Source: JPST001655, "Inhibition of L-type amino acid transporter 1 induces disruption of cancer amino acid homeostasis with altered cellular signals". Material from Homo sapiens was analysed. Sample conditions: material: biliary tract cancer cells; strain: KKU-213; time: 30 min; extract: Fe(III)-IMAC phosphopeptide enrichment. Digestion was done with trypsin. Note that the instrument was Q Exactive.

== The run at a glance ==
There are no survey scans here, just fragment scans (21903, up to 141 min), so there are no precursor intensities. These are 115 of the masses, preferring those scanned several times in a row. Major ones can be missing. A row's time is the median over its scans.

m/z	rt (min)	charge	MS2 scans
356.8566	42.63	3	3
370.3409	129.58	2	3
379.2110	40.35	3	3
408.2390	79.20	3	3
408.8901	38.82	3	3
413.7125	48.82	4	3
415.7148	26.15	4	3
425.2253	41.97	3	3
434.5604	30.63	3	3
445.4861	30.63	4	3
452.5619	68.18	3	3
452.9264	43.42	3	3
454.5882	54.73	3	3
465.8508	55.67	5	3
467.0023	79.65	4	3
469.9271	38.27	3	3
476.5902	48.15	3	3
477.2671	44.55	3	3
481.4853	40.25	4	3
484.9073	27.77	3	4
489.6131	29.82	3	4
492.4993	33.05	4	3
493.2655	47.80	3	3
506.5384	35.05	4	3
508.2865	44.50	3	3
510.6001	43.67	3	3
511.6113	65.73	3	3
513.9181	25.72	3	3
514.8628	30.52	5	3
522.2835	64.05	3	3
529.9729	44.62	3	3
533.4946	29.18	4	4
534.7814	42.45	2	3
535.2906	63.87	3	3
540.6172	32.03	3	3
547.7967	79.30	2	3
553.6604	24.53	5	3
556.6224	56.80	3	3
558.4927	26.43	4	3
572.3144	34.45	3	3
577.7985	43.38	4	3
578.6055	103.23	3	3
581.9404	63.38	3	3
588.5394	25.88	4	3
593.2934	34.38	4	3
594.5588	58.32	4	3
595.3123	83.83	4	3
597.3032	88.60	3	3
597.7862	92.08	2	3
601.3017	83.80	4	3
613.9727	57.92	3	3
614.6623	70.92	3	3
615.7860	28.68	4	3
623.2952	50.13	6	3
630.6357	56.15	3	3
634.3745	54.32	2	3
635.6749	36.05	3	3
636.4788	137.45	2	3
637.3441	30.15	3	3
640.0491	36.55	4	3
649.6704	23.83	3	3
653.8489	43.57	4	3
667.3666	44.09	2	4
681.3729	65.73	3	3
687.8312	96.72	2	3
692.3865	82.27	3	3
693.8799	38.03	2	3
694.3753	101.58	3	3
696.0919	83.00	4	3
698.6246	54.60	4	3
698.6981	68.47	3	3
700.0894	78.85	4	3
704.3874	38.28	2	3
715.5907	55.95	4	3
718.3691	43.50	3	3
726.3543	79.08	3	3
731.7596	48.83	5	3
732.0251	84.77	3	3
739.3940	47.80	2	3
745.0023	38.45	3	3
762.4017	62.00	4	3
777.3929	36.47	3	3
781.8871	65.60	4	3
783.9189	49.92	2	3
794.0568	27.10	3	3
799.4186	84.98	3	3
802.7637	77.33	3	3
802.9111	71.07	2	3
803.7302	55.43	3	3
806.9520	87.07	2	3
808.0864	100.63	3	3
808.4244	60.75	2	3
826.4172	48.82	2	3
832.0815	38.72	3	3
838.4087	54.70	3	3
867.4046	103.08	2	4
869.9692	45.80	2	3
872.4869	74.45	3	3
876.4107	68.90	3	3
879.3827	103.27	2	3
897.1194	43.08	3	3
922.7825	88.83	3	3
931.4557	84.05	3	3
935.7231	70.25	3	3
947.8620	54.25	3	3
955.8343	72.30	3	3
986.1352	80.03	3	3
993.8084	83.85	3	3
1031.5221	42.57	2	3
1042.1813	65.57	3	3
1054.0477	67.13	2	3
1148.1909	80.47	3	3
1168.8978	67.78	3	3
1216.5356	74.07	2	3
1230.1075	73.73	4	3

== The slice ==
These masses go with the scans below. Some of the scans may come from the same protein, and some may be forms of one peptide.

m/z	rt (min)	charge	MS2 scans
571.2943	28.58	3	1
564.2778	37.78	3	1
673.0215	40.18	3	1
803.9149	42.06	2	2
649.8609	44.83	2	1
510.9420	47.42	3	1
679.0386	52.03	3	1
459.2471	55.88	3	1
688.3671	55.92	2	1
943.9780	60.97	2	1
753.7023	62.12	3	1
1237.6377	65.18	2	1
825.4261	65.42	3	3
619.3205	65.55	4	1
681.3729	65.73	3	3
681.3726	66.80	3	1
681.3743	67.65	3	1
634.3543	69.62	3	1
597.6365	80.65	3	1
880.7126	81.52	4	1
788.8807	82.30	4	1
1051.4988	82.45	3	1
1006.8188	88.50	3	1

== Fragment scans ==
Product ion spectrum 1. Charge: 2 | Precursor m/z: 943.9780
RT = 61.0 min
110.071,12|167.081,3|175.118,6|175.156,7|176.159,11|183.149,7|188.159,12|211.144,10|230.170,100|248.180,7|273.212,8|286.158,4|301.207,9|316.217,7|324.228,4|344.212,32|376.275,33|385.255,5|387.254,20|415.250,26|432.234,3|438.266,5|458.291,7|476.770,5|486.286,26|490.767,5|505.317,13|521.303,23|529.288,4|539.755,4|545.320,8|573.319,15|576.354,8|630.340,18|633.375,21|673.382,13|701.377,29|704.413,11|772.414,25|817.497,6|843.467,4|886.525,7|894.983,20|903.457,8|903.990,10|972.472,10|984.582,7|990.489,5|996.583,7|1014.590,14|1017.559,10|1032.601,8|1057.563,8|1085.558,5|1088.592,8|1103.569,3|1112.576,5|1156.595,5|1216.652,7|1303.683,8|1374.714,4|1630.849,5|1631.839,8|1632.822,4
Possible identities: {"[+229.1629]-NAASGAAMS[+79.9663]LAGAEK[+229.1629]": "99%"}
Fragment ions: cleaved tag = 230.17, a1 = 316.22, b1 = 344.21, y1 = 376.28, a2 = 387.25, b2 = 415.25, a3 = 458.29, b3 = 486.29, y2 = 505.32, a4 = 545.32, b4 = 573.32, y3 = 576.35, b5 = 630.34, y4 = 633.38, a6 = 673.38, b6 = 701.38, y5 = 704.41, b7 = 772.41, y6 = 817.50, y7-H3PO4 = 886.53, parent-H3PO4++ = 894.98, b8 = 903.46, b9-H3PO4 = 972.47, y8-H3PO4 = 1017.56, b10-H3PO4 = 1085.56, y9-H3PO4 = 1088.59, b11-H3PO4 = 1156.60, y11-H3PO4 = 1216.65, y12-H3PO4 = 1303.68, y13-H3PO4 = 1374.71

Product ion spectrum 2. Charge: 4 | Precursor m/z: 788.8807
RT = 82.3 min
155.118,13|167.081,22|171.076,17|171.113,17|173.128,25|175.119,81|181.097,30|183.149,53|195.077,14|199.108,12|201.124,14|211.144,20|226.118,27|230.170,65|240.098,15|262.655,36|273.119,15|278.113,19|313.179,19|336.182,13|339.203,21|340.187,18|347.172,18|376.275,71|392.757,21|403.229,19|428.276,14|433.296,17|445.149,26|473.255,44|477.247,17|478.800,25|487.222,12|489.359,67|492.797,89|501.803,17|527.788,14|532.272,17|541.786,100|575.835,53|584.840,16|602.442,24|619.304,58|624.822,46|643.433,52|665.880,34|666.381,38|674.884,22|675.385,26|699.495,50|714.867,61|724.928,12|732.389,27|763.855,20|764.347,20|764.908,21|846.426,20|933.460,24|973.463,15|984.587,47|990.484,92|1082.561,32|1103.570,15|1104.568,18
Possible identities: {"[+229.1629]-QK[+229.1629]S[+79.9663]AEPS[+79.9663]PTVMSTSLGSNLSELDR": "55%", "[+229.1629]-QK[+229.1629]S[+79.9663]AEPSPT[+79.9663]VMSTSLGSNLSELDR": "15%", "[+229.1629]-QK[+229.1629]S[+79.9663]AEPSPTVMS[+79.9663]TSLGSNLSELDR": "10%", "[+229.1629]-QK[+229.1629]S[+79.9663]AEPSPTVMSTS[+79.9663]LGSNLSELDR": "5%"}
Fragment ions, taking the likeliest candidate: y1 = 175.12, cleaved tag = 230.17, y2-NH3 = 273.12, b3-H3PO4++ = 392.76, y3 = 403.23, b4-H3PO4++ = 428.28, b5-H3PO4++ = 492.80, y4 = 532.27, b5++ = 541.79, y5 = 619.30, b7-H3PO4++ = 624.82, y6 = 732.39, b9-H2O++ = 763.86, b9-NH3++ = 764.35, y7 = 846.43, y8 = 933.46, y9-NH3 = 973.46, b5-H3PO4 = 984.59, y9 = 990.48, b5 = 1082.56, y10 = 1103.57, y10 iso1 = 1104.57

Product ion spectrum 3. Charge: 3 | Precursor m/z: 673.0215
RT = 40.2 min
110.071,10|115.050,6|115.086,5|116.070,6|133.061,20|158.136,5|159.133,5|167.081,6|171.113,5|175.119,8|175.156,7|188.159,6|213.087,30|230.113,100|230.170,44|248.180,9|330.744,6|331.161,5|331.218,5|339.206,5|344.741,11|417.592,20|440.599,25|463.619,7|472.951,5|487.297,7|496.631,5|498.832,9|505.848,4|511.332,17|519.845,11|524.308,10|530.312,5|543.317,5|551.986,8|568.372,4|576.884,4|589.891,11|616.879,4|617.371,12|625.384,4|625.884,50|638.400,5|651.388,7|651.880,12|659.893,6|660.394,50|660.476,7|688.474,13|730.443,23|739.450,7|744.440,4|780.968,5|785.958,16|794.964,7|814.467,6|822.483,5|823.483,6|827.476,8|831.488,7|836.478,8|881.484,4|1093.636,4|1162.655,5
Possible identities: {"[+229.1629]-TK[+229.1629]PPRPDS[+79.9663]PATTPN": "99%"}
Fragment ions: y1-H2O = 115.05, y1 = 133.06, y2-NH3 = 213.09, y2 = 230.11, cleaved tag = 230.17, y3 = 331.16, b1 = 331.22, b2++ = 344.74, b5-NH3++ = 511.33, b5++ = 519.85, b6++ = 568.37, b7-H2O++ = 616.88, b7-NH3++ = 617.37, b7++ = 625.88, b8-H3PO4++ = 660.39, a2 = 660.48, b2 = 688.47, b10-H3PO4++ = 744.44, b11-H3PO4++ = 794.96

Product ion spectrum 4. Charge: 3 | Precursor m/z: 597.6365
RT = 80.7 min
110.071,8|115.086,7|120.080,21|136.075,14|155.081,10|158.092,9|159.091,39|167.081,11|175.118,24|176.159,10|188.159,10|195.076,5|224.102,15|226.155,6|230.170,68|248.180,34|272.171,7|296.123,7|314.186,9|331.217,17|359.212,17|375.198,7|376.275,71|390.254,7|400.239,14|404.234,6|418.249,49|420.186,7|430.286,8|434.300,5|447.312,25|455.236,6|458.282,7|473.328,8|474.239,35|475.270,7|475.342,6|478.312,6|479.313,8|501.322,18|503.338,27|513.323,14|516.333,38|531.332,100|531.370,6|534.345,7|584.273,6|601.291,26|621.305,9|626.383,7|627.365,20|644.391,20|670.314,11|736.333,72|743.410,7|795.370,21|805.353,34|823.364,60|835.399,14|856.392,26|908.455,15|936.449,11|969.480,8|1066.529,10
Possible identities: {"[+229.1629]-EDFDSLLQS[+79.9663]AK[+229.1629]": "99%"}
Fragment ions: immonium F = 120.08, cleaved tag = 230.17, a1 = 331.22, b1 = 359.21, y1 = 376.28, y2-NH3 = 430.29, y2 = 447.31, b2 = 474.24, y3-H3PO4 = 516.33, b3 = 621.31, y4-H3PO4 = 644.39, b4 = 736.33, a5 = 795.37, b5-H2O = 805.35, b5 = 823.36, a6 = 908.46, b6 = 936.45

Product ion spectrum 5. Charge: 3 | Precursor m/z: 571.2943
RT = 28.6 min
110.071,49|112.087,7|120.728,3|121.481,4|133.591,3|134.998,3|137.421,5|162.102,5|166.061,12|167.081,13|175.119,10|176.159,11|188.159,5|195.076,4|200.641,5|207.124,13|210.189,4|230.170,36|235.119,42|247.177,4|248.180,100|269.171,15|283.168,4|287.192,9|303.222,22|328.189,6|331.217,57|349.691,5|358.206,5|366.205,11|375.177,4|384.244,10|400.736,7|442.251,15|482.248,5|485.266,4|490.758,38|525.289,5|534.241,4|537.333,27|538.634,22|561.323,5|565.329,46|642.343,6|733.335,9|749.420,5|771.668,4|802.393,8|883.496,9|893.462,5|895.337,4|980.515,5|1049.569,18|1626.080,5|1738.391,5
Possible identities: none found

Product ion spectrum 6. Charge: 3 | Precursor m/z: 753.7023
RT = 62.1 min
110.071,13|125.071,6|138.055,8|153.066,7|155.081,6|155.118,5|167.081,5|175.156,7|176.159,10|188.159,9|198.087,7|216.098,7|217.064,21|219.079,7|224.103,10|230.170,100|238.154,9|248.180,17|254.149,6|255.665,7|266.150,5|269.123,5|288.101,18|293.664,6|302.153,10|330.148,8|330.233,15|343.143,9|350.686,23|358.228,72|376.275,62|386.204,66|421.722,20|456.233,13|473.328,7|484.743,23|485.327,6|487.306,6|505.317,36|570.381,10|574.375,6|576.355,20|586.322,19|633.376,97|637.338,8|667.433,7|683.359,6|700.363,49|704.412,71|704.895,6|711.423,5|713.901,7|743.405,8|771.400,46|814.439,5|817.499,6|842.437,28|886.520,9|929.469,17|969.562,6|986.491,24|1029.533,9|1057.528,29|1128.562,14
Compared with scan 1, the neutral mass is about 372.14 Da heavier. Recurring here: scan 1's y1, y2, y3, y4, y5 and y6.
Possible identities: {"[+229.1629]-QPMNAASGAAM[+15.9949]S[+79.9663]LAGAEK[+229.1629]": "99%"}
Fragment ions: internal ASG-H2O = 198.09, internal ASG = 216.10, internal AM[+15.9949] = 219.08, cleaved tag = 230.17, a1 = 330.23, internal PMN = 343.14, b1 = 358.23, y1 = 376.28, y2-H2O = 487.31, y2 = 505.32, y3 = 576.36, b3 = 586.32, y4 = 633.38, b4 = 700.36, y5 = 704.41, a5 = 743.41, b5 = 771.40, a6 = 814.44, y6 = 817.50, b6 = 842.44, y7-H3PO4 = 886.52, b7 = 929.47, b8 = 986.49, a9 = 1029.53, b9 = 1057.53, b10 = 1128.56

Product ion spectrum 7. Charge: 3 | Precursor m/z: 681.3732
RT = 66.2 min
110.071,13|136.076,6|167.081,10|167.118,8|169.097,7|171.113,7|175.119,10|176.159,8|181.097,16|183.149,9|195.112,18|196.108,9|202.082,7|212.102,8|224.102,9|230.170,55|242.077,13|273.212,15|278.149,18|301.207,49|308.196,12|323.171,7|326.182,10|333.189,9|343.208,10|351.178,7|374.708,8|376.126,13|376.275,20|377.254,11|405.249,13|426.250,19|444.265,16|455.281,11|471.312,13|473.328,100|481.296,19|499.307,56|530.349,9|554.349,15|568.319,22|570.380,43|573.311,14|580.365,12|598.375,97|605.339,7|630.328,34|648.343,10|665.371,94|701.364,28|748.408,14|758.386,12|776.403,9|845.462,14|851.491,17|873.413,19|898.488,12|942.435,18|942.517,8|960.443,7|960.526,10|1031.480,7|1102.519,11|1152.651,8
Possible identities: {"[+229.1629]-APTVPPPLPPT[+79.9663]PPQPAR": "99%"}
Fragment ions: y1 = 175.12, cleaved tag = 230.17, a1 = 273.21, b1 = 301.21, internal PPL = 308.20, internal PPQ = 323.17, y3-NH3 = 326.18, y6++ = 333.19, y3 = 343.21, y7-H3PO4++ = 374.71, internal PPT[+79.9663] = 376.13, internal PPPL = 405.25, a3 = 471.31, b3-H2O = 481.30, b3 = 499.31, y5 = 568.32, a4 = 570.38, b4-H2O = 580.37, b4 = 598.38, y6-NH3 = 648.34, y6 = 665.37, y7-H3PO4 = 748.41, y8-H3PO4 = 845.46, y9-H3PO4 = 942.52, y11-H3PO4 = 1152.65

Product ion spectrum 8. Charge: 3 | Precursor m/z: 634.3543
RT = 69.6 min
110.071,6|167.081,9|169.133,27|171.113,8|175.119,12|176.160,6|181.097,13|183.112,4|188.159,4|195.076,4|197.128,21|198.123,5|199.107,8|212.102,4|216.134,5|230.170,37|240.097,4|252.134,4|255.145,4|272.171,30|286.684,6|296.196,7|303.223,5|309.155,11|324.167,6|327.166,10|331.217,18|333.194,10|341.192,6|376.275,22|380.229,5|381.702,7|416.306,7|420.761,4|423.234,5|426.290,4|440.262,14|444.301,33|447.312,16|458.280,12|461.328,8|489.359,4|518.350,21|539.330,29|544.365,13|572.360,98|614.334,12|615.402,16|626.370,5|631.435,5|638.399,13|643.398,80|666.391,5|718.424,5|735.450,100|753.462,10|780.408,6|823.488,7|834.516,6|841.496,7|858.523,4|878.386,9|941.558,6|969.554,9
Possible identities: {"[+229.1629]-TIQAPTQVPVVVS[+79.9663]PR": "99%"}
Fragment ions: internal VP-CO = 169.13, internal PT-CO = 171.11, y1 = 175.12, internal PT-H2O = 181.10, internal VP = 197.13, internal PT = 199.11, cleaved tag = 230.17, y2-NH3 = 255.15, y2 = 272.17, internal VPV = 296.20, a1 = 303.22, internal PTQ-H2O = 309.16, internal PTQ = 327.17, b1 = 331.22, y3-H3PO4 = 341.19, a2 = 416.31, b2-H2O = 426.29, y4-H3PO4 = 440.26, b2 = 444.30, y5-H3PO4 = 539.33, a3 = 544.37, b3 = 572.36, a4 = 615.40, b4-NH3 = 626.37, y6-H3PO4 = 638.40, b4 = 643.40, y7-H3PO4 = 735.45, b6-H2O = 823.49, y8-H3PO4 = 834.52, b6 = 841.50, a7 = 941.56, b7 = 969.55

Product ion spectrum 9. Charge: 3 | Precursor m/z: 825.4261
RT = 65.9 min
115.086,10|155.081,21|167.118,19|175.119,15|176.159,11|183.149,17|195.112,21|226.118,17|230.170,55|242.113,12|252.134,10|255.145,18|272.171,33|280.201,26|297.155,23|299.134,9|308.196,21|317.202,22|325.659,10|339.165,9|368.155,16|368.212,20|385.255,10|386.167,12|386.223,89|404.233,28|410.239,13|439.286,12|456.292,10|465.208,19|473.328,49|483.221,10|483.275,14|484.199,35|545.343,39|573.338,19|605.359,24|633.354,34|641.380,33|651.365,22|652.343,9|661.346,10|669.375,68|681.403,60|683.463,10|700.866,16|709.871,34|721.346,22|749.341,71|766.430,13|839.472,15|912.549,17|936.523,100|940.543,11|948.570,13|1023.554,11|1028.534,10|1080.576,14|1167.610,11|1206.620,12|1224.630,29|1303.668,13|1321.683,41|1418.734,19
Possible identities: {"[+229.1629]-SS[+79.9663]PPAPPLPPGSGSPGTPQALPR": "99%"}
Fragment ions: internal PG = 155.08, internal PP-CO = 167.12, y1 = 175.12, internal PP = 195.11, internal PQ = 226.12, cleaved tag = 230.17, internal PGS = 242.11, internal PPG = 252.13, y2-NH3 = 255.15, y2 = 272.17, internal PQA = 297.16, internal PGSG = 299.13, internal PPL = 308.20, b1 = 317.20, internal PPGS = 339.17, y3 = 385.26, internal PGSGS = 386.17, b2-H3PO4 = 386.22, internal PQAL = 410.24, y4 = 456.29, internal PPGSGS = 483.22, b3-H3PO4 = 483.28, b2 = 484.20, internal PPAPPL = 573.34, b5-H3PO4 = 651.37, y14-H2O++ = 652.34, y14++ = 661.35, y6 = 681.40, y15-H2O++ = 700.87, y15++ = 709.87, a5 = 721.35, b5 = 749.34, y8 = 839.47, y9 = 936.52, y10 = 1023.55, y11 = 1080.58, y12 = 1167.61, y13-H2O = 1206.62, y13 = 1224.63, y14-H2O = 1303.67, y14 = 1321.68, y15 = 1418.73

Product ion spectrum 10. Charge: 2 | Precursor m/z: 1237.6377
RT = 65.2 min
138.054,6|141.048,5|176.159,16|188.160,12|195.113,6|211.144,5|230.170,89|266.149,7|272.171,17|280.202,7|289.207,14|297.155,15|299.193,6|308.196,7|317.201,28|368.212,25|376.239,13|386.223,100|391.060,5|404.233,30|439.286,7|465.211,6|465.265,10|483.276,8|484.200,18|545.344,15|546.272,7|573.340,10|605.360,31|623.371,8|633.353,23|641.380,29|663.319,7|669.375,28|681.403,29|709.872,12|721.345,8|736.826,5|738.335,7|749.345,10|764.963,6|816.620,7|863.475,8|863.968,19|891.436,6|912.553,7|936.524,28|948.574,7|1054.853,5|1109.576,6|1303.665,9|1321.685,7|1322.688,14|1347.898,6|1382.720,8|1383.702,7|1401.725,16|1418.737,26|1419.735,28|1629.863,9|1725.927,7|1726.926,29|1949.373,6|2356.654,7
The same neutral mass as scan 9, at another charge. Shared peaks include that scan's b2, b5, y2, y6, y9, y14, y15 and y15++.
Possible identities: {"[+229.1629]-SS[+79.9663]PPAPPLPPGSGSPGTPQALPR": "85%"}
Fragment ions: cleaved tag = 230.17, internal PPA = 266.15, y2 = 272.17, a1 = 289.21, internal PQA = 297.16, internal PPL = 308.20, b1 = 317.20, b2-H3PO4 = 386.22, b3-H3PO4 = 483.28, b2 = 484.20, internal PPAPPL = 573.34, y6 = 681.40, y15++ = 709.87, a5 = 721.35, b5 = 749.35, y18++ = 863.48, y9 = 936.52, y14-H2O = 1303.67, y14 = 1321.69, y15 = 1418.74, y15 iso1 = 1419.74, y18 = 1725.93

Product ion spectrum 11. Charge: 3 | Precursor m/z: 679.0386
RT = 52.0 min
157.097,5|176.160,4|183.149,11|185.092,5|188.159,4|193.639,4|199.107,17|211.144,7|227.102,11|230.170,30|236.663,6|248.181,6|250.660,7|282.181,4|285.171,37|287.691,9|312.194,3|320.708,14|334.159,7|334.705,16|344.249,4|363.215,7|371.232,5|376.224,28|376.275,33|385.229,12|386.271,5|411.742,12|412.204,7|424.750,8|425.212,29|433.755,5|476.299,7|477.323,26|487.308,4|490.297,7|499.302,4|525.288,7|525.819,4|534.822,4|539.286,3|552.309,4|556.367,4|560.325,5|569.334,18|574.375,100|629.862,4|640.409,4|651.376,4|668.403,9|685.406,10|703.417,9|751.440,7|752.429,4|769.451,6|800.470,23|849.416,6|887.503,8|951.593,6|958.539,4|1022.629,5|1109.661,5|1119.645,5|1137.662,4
Possible identities: {"[+229.1629]-RNS[+79.9663]VTPLASPEPTK[+229.1629]": "99%"}
Fragment ions: internal SP-CO = 157.10, internal PL-CO = 183.15, internal SP = 185.09, b1++ = 193.64, internal TP = 199.11, internal PL = 211.14, internal PE = 227.10, cleaved tag = 230.17, b2++ = 250.66, internal PLA = 282.18, b3-H3PO4++ = 285.17, y3++ = 287.69, b3++ = 334.16, b4-H3PO4++ = 334.71, y1 = 376.28, b5-H3PO4++ = 385.23, b1 = 386.27, b5-H2O++ = 425.21, b6-H3PO4++ = 433.76, y2 = 477.32, b7-H3PO4++ = 490.30, b8-H3PO4++ = 525.82, b7++ = 539.29, y3-H2O = 556.37, b3-H3PO4 = 569.33, y3 = 574.38, b4-H3PO4 = 668.40, y4-H2O = 685.41, y4 = 703.42, b5-H3PO4 = 769.45, y5 = 800.47, b5-H2O = 849.42, y6 = 887.50, y7 = 958.54, b9-H3PO4 = 1137.66

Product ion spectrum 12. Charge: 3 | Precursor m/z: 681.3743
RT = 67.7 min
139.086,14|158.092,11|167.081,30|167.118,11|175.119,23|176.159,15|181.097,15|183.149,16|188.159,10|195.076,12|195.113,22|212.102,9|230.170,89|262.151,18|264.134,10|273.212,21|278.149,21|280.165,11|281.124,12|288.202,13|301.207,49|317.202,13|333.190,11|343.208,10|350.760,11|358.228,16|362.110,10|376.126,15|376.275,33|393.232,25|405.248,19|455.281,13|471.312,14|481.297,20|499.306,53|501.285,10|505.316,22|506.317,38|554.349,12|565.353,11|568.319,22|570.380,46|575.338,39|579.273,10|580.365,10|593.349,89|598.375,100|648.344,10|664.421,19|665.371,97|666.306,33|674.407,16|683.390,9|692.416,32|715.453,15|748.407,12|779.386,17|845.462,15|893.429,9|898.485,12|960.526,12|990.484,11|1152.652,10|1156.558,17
The same precursor as scan 7. The peaks in common include scan 7's b1, b3, b4, y1, y3, y5, y6 and y6++.
Possible identities: {"[+229.1629]-APTVPPPLPPT[+79.9663]PPQPAR": "99%"}
Fragment ions: y1-NH3 = 158.09, y1 = 175.12, cleaved tag = 230.17, a1 = 273.21, b1 = 301.21, y6++ = 333.19, y3 = 343.21, internal PPT[+79.9663] = 376.13, internal PPPL = 405.25, a3 = 471.31, b3-H2O = 481.30, b3 = 499.31, y5 = 568.32, a4 = 570.38, b4-H2O = 580.37, b4 = 598.38, y6-NH3 = 648.34, y6 = 665.37, y7-H3PO4 = 748.41, y8-H3PO4 = 845.46, y11-H3PO4 = 1152.65

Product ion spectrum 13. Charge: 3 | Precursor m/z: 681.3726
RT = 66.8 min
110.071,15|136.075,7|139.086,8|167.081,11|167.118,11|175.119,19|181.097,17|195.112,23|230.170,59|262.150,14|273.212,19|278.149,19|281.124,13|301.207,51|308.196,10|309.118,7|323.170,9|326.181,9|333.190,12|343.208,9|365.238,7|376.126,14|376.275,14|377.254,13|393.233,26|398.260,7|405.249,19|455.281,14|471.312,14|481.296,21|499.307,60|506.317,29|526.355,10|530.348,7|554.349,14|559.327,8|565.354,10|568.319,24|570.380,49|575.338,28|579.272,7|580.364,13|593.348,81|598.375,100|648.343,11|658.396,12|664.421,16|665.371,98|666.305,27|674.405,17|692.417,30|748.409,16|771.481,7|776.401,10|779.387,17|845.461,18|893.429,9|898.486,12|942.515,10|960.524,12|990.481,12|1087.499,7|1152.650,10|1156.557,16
Same precursor as scan 7. Recurring here: that scan's b1, b3, b4, y1, y3, y5, y6 and y6++.
Possible identities: {"[+229.1629]-APTVPPPLPPT[+79.9663]PPQPAR": "99%"}
Fragment ions: internal PP-CO = 167.12, y1 = 175.12, internal PP = 195.11, cleaved tag = 230.17, a1 = 273.21, b1 = 301.21, internal PPL = 308.20, internal PPQ = 323.17, y3-NH3 = 326.18, y6++ = 333.19, y3 = 343.21, internal PPT[+79.9663] = 376.13, b2 = 398.26, internal PPPL = 405.25, a3 = 471.31, b3-H2O = 481.30, b3 = 499.31, y5 = 568.32, a4 = 570.38, b4-H2O = 580.36, b4 = 598.38, y6-NH3 = 648.34, y6 = 665.37, y7-H3PO4 = 748.41, y8-H3PO4 = 845.46, y9-H3PO4 = 942.52, y11-H3PO4 = 1152.65

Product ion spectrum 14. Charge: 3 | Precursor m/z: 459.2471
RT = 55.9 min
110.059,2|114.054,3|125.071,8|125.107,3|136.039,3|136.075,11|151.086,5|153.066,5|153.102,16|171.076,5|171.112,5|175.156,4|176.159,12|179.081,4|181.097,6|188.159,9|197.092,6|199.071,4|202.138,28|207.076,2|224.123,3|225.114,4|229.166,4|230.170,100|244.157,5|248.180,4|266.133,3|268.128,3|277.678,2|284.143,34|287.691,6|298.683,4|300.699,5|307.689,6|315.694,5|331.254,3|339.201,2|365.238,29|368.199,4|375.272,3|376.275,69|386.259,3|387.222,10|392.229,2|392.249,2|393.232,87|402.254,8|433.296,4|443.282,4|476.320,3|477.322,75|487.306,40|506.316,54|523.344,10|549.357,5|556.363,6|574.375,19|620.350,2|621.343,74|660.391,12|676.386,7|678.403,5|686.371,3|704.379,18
Possible identities: {"[+229.1629]-YLDT[+79.9663]PTK[+229.1629]": "99%"}
Fragment ions: immonium Y = 136.08, cleaved tag = 230.17, y3++ = 287.69, a1 = 365.24, y1 = 376.28, b1 = 393.23, y2 = 477.32, b2 = 506.32, y3-H2O = 556.36, y3 = 574.38, b3 = 621.34, b4-H3PO4 = 704.38

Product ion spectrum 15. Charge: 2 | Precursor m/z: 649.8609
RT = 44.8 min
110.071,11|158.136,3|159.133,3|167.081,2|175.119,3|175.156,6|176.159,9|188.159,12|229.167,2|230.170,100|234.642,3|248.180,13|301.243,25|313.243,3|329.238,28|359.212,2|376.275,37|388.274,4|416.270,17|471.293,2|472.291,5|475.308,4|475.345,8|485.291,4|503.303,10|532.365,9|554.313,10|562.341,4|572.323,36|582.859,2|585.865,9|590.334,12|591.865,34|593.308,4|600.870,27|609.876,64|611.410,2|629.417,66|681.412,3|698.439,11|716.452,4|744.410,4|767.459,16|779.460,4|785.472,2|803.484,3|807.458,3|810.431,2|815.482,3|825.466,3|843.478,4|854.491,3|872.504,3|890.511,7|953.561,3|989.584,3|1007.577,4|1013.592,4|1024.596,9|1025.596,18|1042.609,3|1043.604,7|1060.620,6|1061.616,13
Possible identities: {"[+229.1629]-VSSS[+79.9663]PGVK[+229.1629]": "95%"}
Fragment ions: cleaved tag = 230.17, a1 = 301.24, b1 = 329.24, y1 = 376.28, a2 = 388.27, b2 = 416.27, a3 = 475.31, y2 = 475.35, b3-H2O = 485.29, b3 = 503.30, y3 = 532.37, b4-H3PO4 = 572.32, parent-H3PO4++ = 600.87, y4-H2O = 611.41, y4 = 629.42, y5-H3PO4 = 698.44, y6-H3PO4 = 785.47, b7-H3PO4 = 825.47, y7-H3PO4 = 872.50

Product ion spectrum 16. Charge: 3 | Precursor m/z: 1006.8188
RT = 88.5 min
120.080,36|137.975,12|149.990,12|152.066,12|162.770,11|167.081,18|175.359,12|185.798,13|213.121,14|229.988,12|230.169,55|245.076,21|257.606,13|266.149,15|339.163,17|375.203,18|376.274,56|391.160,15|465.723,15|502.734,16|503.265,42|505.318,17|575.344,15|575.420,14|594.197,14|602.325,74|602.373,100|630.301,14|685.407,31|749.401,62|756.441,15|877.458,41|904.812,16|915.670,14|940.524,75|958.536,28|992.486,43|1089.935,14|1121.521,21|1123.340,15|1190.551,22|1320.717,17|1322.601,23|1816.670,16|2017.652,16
Possible identities: {"[+229.1629]-DASVFQDESNMSVLDIPSAT[+79.9663]PEK[+229.1629]": "98%"}
Fragment ions: immonium F = 120.08, cleaved tag = 230.17, internal DE = 245.08, internal VFQ = 375.20, y1 = 376.27, internal FQD = 391.16, b3 = 503.27, y2 = 505.32, y3 = 602.37, y4-H3PO4 = 685.41, b5 = 749.40, y5-H3PO4 = 756.44, b6 = 877.46, y7-H3PO4 = 940.52, b7 = 992.49, b8 = 1121.52, b9-H2O = 1190.55, b10 = 1322.60

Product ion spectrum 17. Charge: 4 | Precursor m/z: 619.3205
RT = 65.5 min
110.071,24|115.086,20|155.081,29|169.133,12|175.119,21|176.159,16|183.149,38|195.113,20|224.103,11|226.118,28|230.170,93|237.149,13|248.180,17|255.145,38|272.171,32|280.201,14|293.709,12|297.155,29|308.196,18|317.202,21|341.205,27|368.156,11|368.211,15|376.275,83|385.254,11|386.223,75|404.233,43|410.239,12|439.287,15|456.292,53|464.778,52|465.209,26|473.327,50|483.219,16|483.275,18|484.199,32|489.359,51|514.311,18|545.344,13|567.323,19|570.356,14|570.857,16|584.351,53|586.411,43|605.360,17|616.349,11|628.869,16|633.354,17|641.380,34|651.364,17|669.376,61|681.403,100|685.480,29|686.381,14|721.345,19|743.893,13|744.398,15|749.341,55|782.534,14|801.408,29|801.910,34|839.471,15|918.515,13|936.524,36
Same neutral mass as scan 9, at another charge and at about the same time. A modification may sit on another residue here, which would move the fragments between the two sites. Shared peaks include scan 9's b1, y1, y2, y3, y4, y6, y8 and y9.
Possible identities: {"[+229.1629]-SSPPAPPLPPGSGS[+79.9663]PGTPQALPR": "60%", "[+229.1629]-SS[+79.9663]PPAPPLPPGSGSPGTPQALPR": "30%", "[+229.1629]-SSPPAPPLPPGS[+79.9663]GSPGTPQALPR": "5%"}
Fragment ions, taking the likeliest candidate: y1 = 175.12, cleaved tag = 230.17, y2-NH3 = 255.15, y2 = 272.17, internal PQA = 297.16, internal PPL = 308.20, b1 = 317.20, y6++ = 341.21, y3 = 385.25, b2-H2O = 386.22, b2 = 404.23, internal PQAL = 410.24, y4 = 456.29, b3-H2O = 483.28, y5-NH3 = 567.32, y5 = 584.35, a5 = 641.38, b5-H2O = 651.36, b5 = 669.38, y6 = 681.40, y8 = 839.47, y9-H2O = 918.52, y9 = 936.52

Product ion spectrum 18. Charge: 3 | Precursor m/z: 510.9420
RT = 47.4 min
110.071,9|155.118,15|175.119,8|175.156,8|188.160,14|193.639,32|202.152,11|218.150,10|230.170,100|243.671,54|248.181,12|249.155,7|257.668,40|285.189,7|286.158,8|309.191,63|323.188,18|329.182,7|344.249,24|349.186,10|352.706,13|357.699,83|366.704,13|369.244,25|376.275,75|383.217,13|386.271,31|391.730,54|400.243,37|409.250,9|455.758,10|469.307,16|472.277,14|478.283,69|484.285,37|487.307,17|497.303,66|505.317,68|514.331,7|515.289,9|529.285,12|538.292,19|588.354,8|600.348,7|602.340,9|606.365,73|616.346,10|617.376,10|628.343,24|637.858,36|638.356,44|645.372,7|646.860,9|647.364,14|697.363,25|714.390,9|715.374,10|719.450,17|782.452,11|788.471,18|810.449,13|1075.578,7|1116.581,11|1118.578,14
Possible identities: {"[+229.1629]-RQMS[+79.9663]LTEK[+229.1629]": "99%"}
Fragment ions: b1++ = 193.64, cleaved tag = 230.17, b2-NH3++ = 249.16, b2++ = 257.67, b3++ = 323.19, b4-H3PO4++ = 357.70, y1 = 376.28, b1 = 386.27, parent-H3PO4+++ = 478.28, y2-H2O = 487.31, b2-NH3 = 497.30, y2 = 505.32, b2 = 514.33, b7-H3PO4++ = 529.29, y3-H2O = 588.35, y3 = 606.37, a3 = 617.38, b3-NH3 = 628.34, b3 = 645.37, b4-H3PO4 = 714.39, y4 = 719.45, y5-H3PO4 = 788.47

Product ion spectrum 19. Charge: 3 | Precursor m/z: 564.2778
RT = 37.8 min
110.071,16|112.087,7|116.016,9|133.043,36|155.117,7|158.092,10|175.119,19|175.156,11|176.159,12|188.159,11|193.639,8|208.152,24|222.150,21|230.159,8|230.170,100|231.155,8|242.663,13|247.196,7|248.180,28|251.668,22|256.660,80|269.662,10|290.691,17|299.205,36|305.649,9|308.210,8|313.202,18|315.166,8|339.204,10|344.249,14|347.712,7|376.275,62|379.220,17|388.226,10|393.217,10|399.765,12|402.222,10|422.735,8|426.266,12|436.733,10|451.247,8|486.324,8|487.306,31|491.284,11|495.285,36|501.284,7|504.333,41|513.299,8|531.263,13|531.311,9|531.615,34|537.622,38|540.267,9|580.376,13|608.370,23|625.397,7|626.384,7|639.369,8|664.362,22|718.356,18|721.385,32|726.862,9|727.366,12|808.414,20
Possible identities: {"[+229.1629]-RGS[+79.9663]LC[+57.0215]SGC[+57.0215]QK[+229.1629]": "99%"}
Fragment ions: immonium R-NH3 = 112.09, immonium C(cam) = 133.04, b1++ = 193.64, b2++ = 222.15, cleaved tag = 230.17, b3-H3PO4++ = 256.66, b3++ = 305.65, b4-H3PO4++ = 313.20, y1 = 376.28, b5-H3PO4++ = 393.22, b2-NH3 = 426.27, b6-H3PO4++ = 436.73, y2-H2O = 486.32, y2-NH3 = 487.31, y2 = 504.33, parent-H3PO4+++ = 531.62, b4-H3PO4 = 625.40, y3 = 664.36, y4 = 721.39, y5 = 808.41

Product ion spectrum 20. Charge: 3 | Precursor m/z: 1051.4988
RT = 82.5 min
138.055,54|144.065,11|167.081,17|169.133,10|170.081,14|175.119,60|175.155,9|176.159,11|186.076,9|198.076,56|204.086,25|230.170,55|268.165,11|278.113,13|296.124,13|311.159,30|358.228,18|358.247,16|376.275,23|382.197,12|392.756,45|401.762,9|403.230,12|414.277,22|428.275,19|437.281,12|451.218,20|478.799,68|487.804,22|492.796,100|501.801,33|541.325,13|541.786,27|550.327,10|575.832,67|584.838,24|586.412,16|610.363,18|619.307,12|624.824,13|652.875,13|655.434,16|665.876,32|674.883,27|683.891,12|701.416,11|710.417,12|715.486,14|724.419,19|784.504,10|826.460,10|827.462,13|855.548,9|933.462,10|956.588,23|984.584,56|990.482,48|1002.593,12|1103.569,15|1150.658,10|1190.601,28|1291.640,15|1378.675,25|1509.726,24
Possible identities: {"[+229.1629]-QK[+229.1629]S[+79.9663]AEPS[+79.9663]PTVMSTSLGSNLSELDR": "50%", "[+229.1629]-QK[+229.1629]SAEPS[+79.9663]PT[+79.9663]VMSTSLGSNLSELDR": "20%", "[+229.1629]-QK[+229.1629]S[+79.9663]AEPSPT[+79.9663]VMSTSLGSNLSELDR": "15%"}
Fragment ions, taking the likeliest candidate: y1 = 175.12, cleaved tag = 230.17, b1 = 358.23, b2++ = 358.25, b3-H3PO4++ = 392.76, y3 = 403.23, b4-H3PO4++ = 428.28, b5-H3PO4++ = 492.80, b6-H3PO4++ = 541.33, b5++ = 541.79, y5 = 619.31, b7-H3PO4++ = 624.82, b2 = 715.49, b3-H3PO4 = 784.50, b4-H3PO4 = 855.55, y8 = 933.46, b5-H3PO4 = 984.58, y9 = 990.48, y10 = 1103.57, y11 = 1190.60, y12 = 1291.64, y13 = 1378.68, y14 = 1509.73

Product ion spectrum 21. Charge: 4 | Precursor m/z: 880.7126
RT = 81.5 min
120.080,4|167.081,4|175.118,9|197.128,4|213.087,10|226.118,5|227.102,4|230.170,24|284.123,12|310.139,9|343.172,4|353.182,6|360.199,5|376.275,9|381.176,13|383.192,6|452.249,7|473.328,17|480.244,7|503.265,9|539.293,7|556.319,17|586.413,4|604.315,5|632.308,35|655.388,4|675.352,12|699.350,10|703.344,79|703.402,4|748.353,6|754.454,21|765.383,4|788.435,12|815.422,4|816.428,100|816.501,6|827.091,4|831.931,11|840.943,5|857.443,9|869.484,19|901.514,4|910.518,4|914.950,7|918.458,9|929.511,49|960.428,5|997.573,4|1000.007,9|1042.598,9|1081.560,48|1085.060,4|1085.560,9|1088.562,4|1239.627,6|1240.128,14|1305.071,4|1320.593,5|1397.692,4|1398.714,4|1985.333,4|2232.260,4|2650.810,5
Possible identities: {"[+229.1629]-SGEEALIIPPDAVAVDC[+57.0215]K[+229.1629]DPDDVVPVGQR": "99%"}
Fragment ions: y1 = 175.12, internal VP = 197.13, internal PD = 213.09, cleaved tag = 230.17, internal PDA = 284.12, internal PPD = 310.14, y3-NH3 = 343.17, y3 = 360.20, internal PPDA = 381.18, internal PDAV = 383.19, internal PPDAV = 480.24, b3 = 503.27, y5-NH3 = 539.29, y5 = 556.32, a4 = 604.32, b4 = 632.31, y6 = 655.39, a5 = 675.35, b5 = 703.34, internal DC[+57.0215]K[+229.1629]D = 748.35, y7 = 754.45, a6 = 788.44, b6 = 816.43, y13++ = 857.44, y8 = 869.48, a7 = 901.51, y14++ = 914.95, b7 = 929.51, y16++ = 1000.01, b8 = 1042.60, y10 = 1081.56, y18++ = 1085.06, y18++ iso1 = 1085.56, y21++ = 1239.63, y21++ iso1 = 1240.13

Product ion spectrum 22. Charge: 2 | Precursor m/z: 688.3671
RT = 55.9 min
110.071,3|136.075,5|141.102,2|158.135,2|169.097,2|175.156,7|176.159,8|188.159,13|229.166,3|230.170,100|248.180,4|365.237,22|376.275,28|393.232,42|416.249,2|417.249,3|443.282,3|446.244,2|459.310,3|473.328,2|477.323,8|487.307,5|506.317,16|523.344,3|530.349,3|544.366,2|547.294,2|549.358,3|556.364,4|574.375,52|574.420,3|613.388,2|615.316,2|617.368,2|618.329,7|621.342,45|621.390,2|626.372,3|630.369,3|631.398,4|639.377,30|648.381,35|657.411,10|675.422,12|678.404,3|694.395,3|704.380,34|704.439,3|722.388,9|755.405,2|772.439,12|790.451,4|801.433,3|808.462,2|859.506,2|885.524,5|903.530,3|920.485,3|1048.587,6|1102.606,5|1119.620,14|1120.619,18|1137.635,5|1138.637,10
Same neutral mass as scan 14, at another charge and at about the same time. The peaks in common include scan 14's b1, b2, b3, y1, y2 and y3.
Possible identities: {"[+229.1629]-YLDT[+79.9663]PTK[+229.1629]": "99%"}
Fragment ions: immonium Y = 136.08, cleaved tag = 230.17, a1 = 365.24, y1 = 376.28, b1 = 393.23, y2-H2O = 459.31, y2 = 477.32, b2 = 506.32, y3-H2O = 556.36, y3 = 574.38, b3 = 621.34, parent-H3PO4++ = 639.38, y4-H3PO4 = 657.41, b4-H3PO4 = 704.38, y5-H3PO4 = 772.44, b5-H3PO4 = 801.43, y6-H3PO4 = 885.52

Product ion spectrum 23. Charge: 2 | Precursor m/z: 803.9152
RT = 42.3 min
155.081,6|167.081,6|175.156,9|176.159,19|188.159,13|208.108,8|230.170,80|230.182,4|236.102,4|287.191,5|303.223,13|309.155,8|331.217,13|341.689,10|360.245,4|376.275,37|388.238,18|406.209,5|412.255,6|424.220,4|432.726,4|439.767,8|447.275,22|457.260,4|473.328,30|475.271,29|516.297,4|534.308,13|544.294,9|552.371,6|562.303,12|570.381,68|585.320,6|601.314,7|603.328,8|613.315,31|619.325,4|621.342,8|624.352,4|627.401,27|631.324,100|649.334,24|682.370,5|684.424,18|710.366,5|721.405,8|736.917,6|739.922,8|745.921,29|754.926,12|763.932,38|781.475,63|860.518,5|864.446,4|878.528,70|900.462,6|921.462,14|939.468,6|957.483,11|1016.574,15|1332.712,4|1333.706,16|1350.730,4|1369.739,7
Possible identities: {"[+229.1629]-TGSSS[+79.9663]PPGGPPK[+229.1629]": "99%"}
Fragment ions: internal PG = 155.08, cleaved tag = 230.17, a1 = 303.22, internal PPGG = 309.16, b1 = 331.22, a2 = 360.25, y1 = 376.28, b2 = 388.24, internal PPGGP = 406.21, y7++ = 439.77, a3 = 447.28, b3-H2O = 457.26, y2 = 473.33, b3 = 475.27, a4 = 534.31, b4-H2O = 544.29, y3-H2O = 552.37, b4 = 562.30, y3 = 570.38, y4 = 627.40, b5-H3PO4 = 631.32, y5 = 684.42, parent-H3PO4++ = 754.93, y6 = 781.48, y7 = 878.53, b9-H3PO4 = 939.47

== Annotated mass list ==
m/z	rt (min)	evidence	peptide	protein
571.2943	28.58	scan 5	unknown	-
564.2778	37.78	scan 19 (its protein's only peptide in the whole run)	[+229.1629]-RGS[+79.9663]LC[+57.0215]SGC[+57.0215]QK[+229.1629]	PXN (rests on one peptide)
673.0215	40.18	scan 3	[+229.1629]-TK[+229.1629]PPRPDS[+79.9663]PATTPN	ELF1
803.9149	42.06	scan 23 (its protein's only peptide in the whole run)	[+229.1629]-TGSSS[+79.9663]PPGGPPK[+229.1629]	PXN (rests on one peptide)
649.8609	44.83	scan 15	[+229.1629]-VSSS[+79.9663]PGVK[+229.1629]	ELF1
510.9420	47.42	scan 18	[+229.1629]-RQMS[+79.9663]LTEK[+229.1629]	DAB2IP
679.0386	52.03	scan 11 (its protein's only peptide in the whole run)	[+229.1629]-RNS[+79.9663]VTPLASPEPTK[+229.1629]	PFKFB3 (rests on one peptide)
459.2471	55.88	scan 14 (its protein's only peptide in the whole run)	[+229.1629]-YLDT[+79.9663]PTK[+229.1629]	TET3 (rests on one peptide)
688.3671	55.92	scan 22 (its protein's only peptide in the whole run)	[+229.1629]-YLDT[+79.9663]PTK[+229.1629]	TET3 (rests on one peptide)
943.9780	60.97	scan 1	[+229.1629]-NAASGAAMS[+79.9663]LAGAEK[+229.1629]	SLC3A2
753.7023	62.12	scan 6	[+229.1629]-QPMNAASGAAM[+15.9949]S[+79.9663]LAGAEK[+229.1629]	SLC3A2
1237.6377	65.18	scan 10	[+229.1629]-SS[+79.9663]PPAPPLPPGSGSPGTPQALPR	SH3BP1
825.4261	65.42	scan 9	[+229.1629]-SS[+79.9663]PPAPPLPPGSGSPGTPQALPR	SH3BP1
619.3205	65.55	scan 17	[+229.1629]-SSPPAPPLPPGSGS[+79.9663]PGTPQALPR (site uncertain)	SH3BP1
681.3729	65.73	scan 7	[+229.1629]-APTVPPPLPPT[+79.9663]PPQPAR	SH3BP1
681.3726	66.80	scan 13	[+229.1629]-APTVPPPLPPT[+79.9663]PPQPAR	SH3BP1
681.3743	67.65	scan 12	[+229.1629]-APTVPPPLPPT[+79.9663]PPQPAR	SH3BP1
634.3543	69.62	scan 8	[+229.1629]-TIQAPTQVPVVVS[+79.9663]PR	ELF1
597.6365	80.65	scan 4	[+229.1629]-EDFDSLLQS[+79.9663]AK[+229.1629]	SLC3A2
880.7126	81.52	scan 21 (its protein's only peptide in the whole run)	[+229.1629]-SGEEALIIPPDAVAVDC[+57.0215]K[+229.1629]DPDDVVPVGQR	ITM2B (rests on one peptide)
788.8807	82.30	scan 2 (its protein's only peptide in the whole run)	[+229.1629]-QK[+229.1629]S[+79.9663]AEPS[+79.9663]PTVMSTSLGSNLSELDR (site uncertain)	PXN (rests on one peptide)
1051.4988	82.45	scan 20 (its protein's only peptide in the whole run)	[+229.1629]-QK[+229.1629]S[+79.9663]AEPS[+79.9663]PTVMSTSLGSNLSELDR (site uncertain)	PXN (rests on one peptide)
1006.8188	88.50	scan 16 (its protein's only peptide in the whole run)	[+229.1629]-DASVFQDESNMSVLDIPSAT[+79.9663]PEK[+229.1629]	TAF1 (rests on one peptide)

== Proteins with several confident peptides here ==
- Scans 1, 4 and 6: 3 peptides of Amino acid transporter heavy chain SLC3A2 (SLC3A2, P08195). These scans cover residues 123-140 and 288-298 of its 630 residues.
- Scans 2, 19, 20 and 23: 3 peptides of Paxillin (PXN, P49023). These scans cover residues 124-147, 318-329 and 531-540 of its 591 residues.
- Scans 3, 8 and 15: 3 peptides of ETS-related transcription factor Elf-1 (ELF1, P32519). These scans cover residues 180-193, 331-338 and 420-434 of its 619 residues.
- Scans 7, 9, 10, 12, 13 and 17: 2 peptides of SH3 domain-binding protein 1 (SH3BP1, Q9Y3L3). These scans cover residues 585-607 and 616-632 of its 701 residues.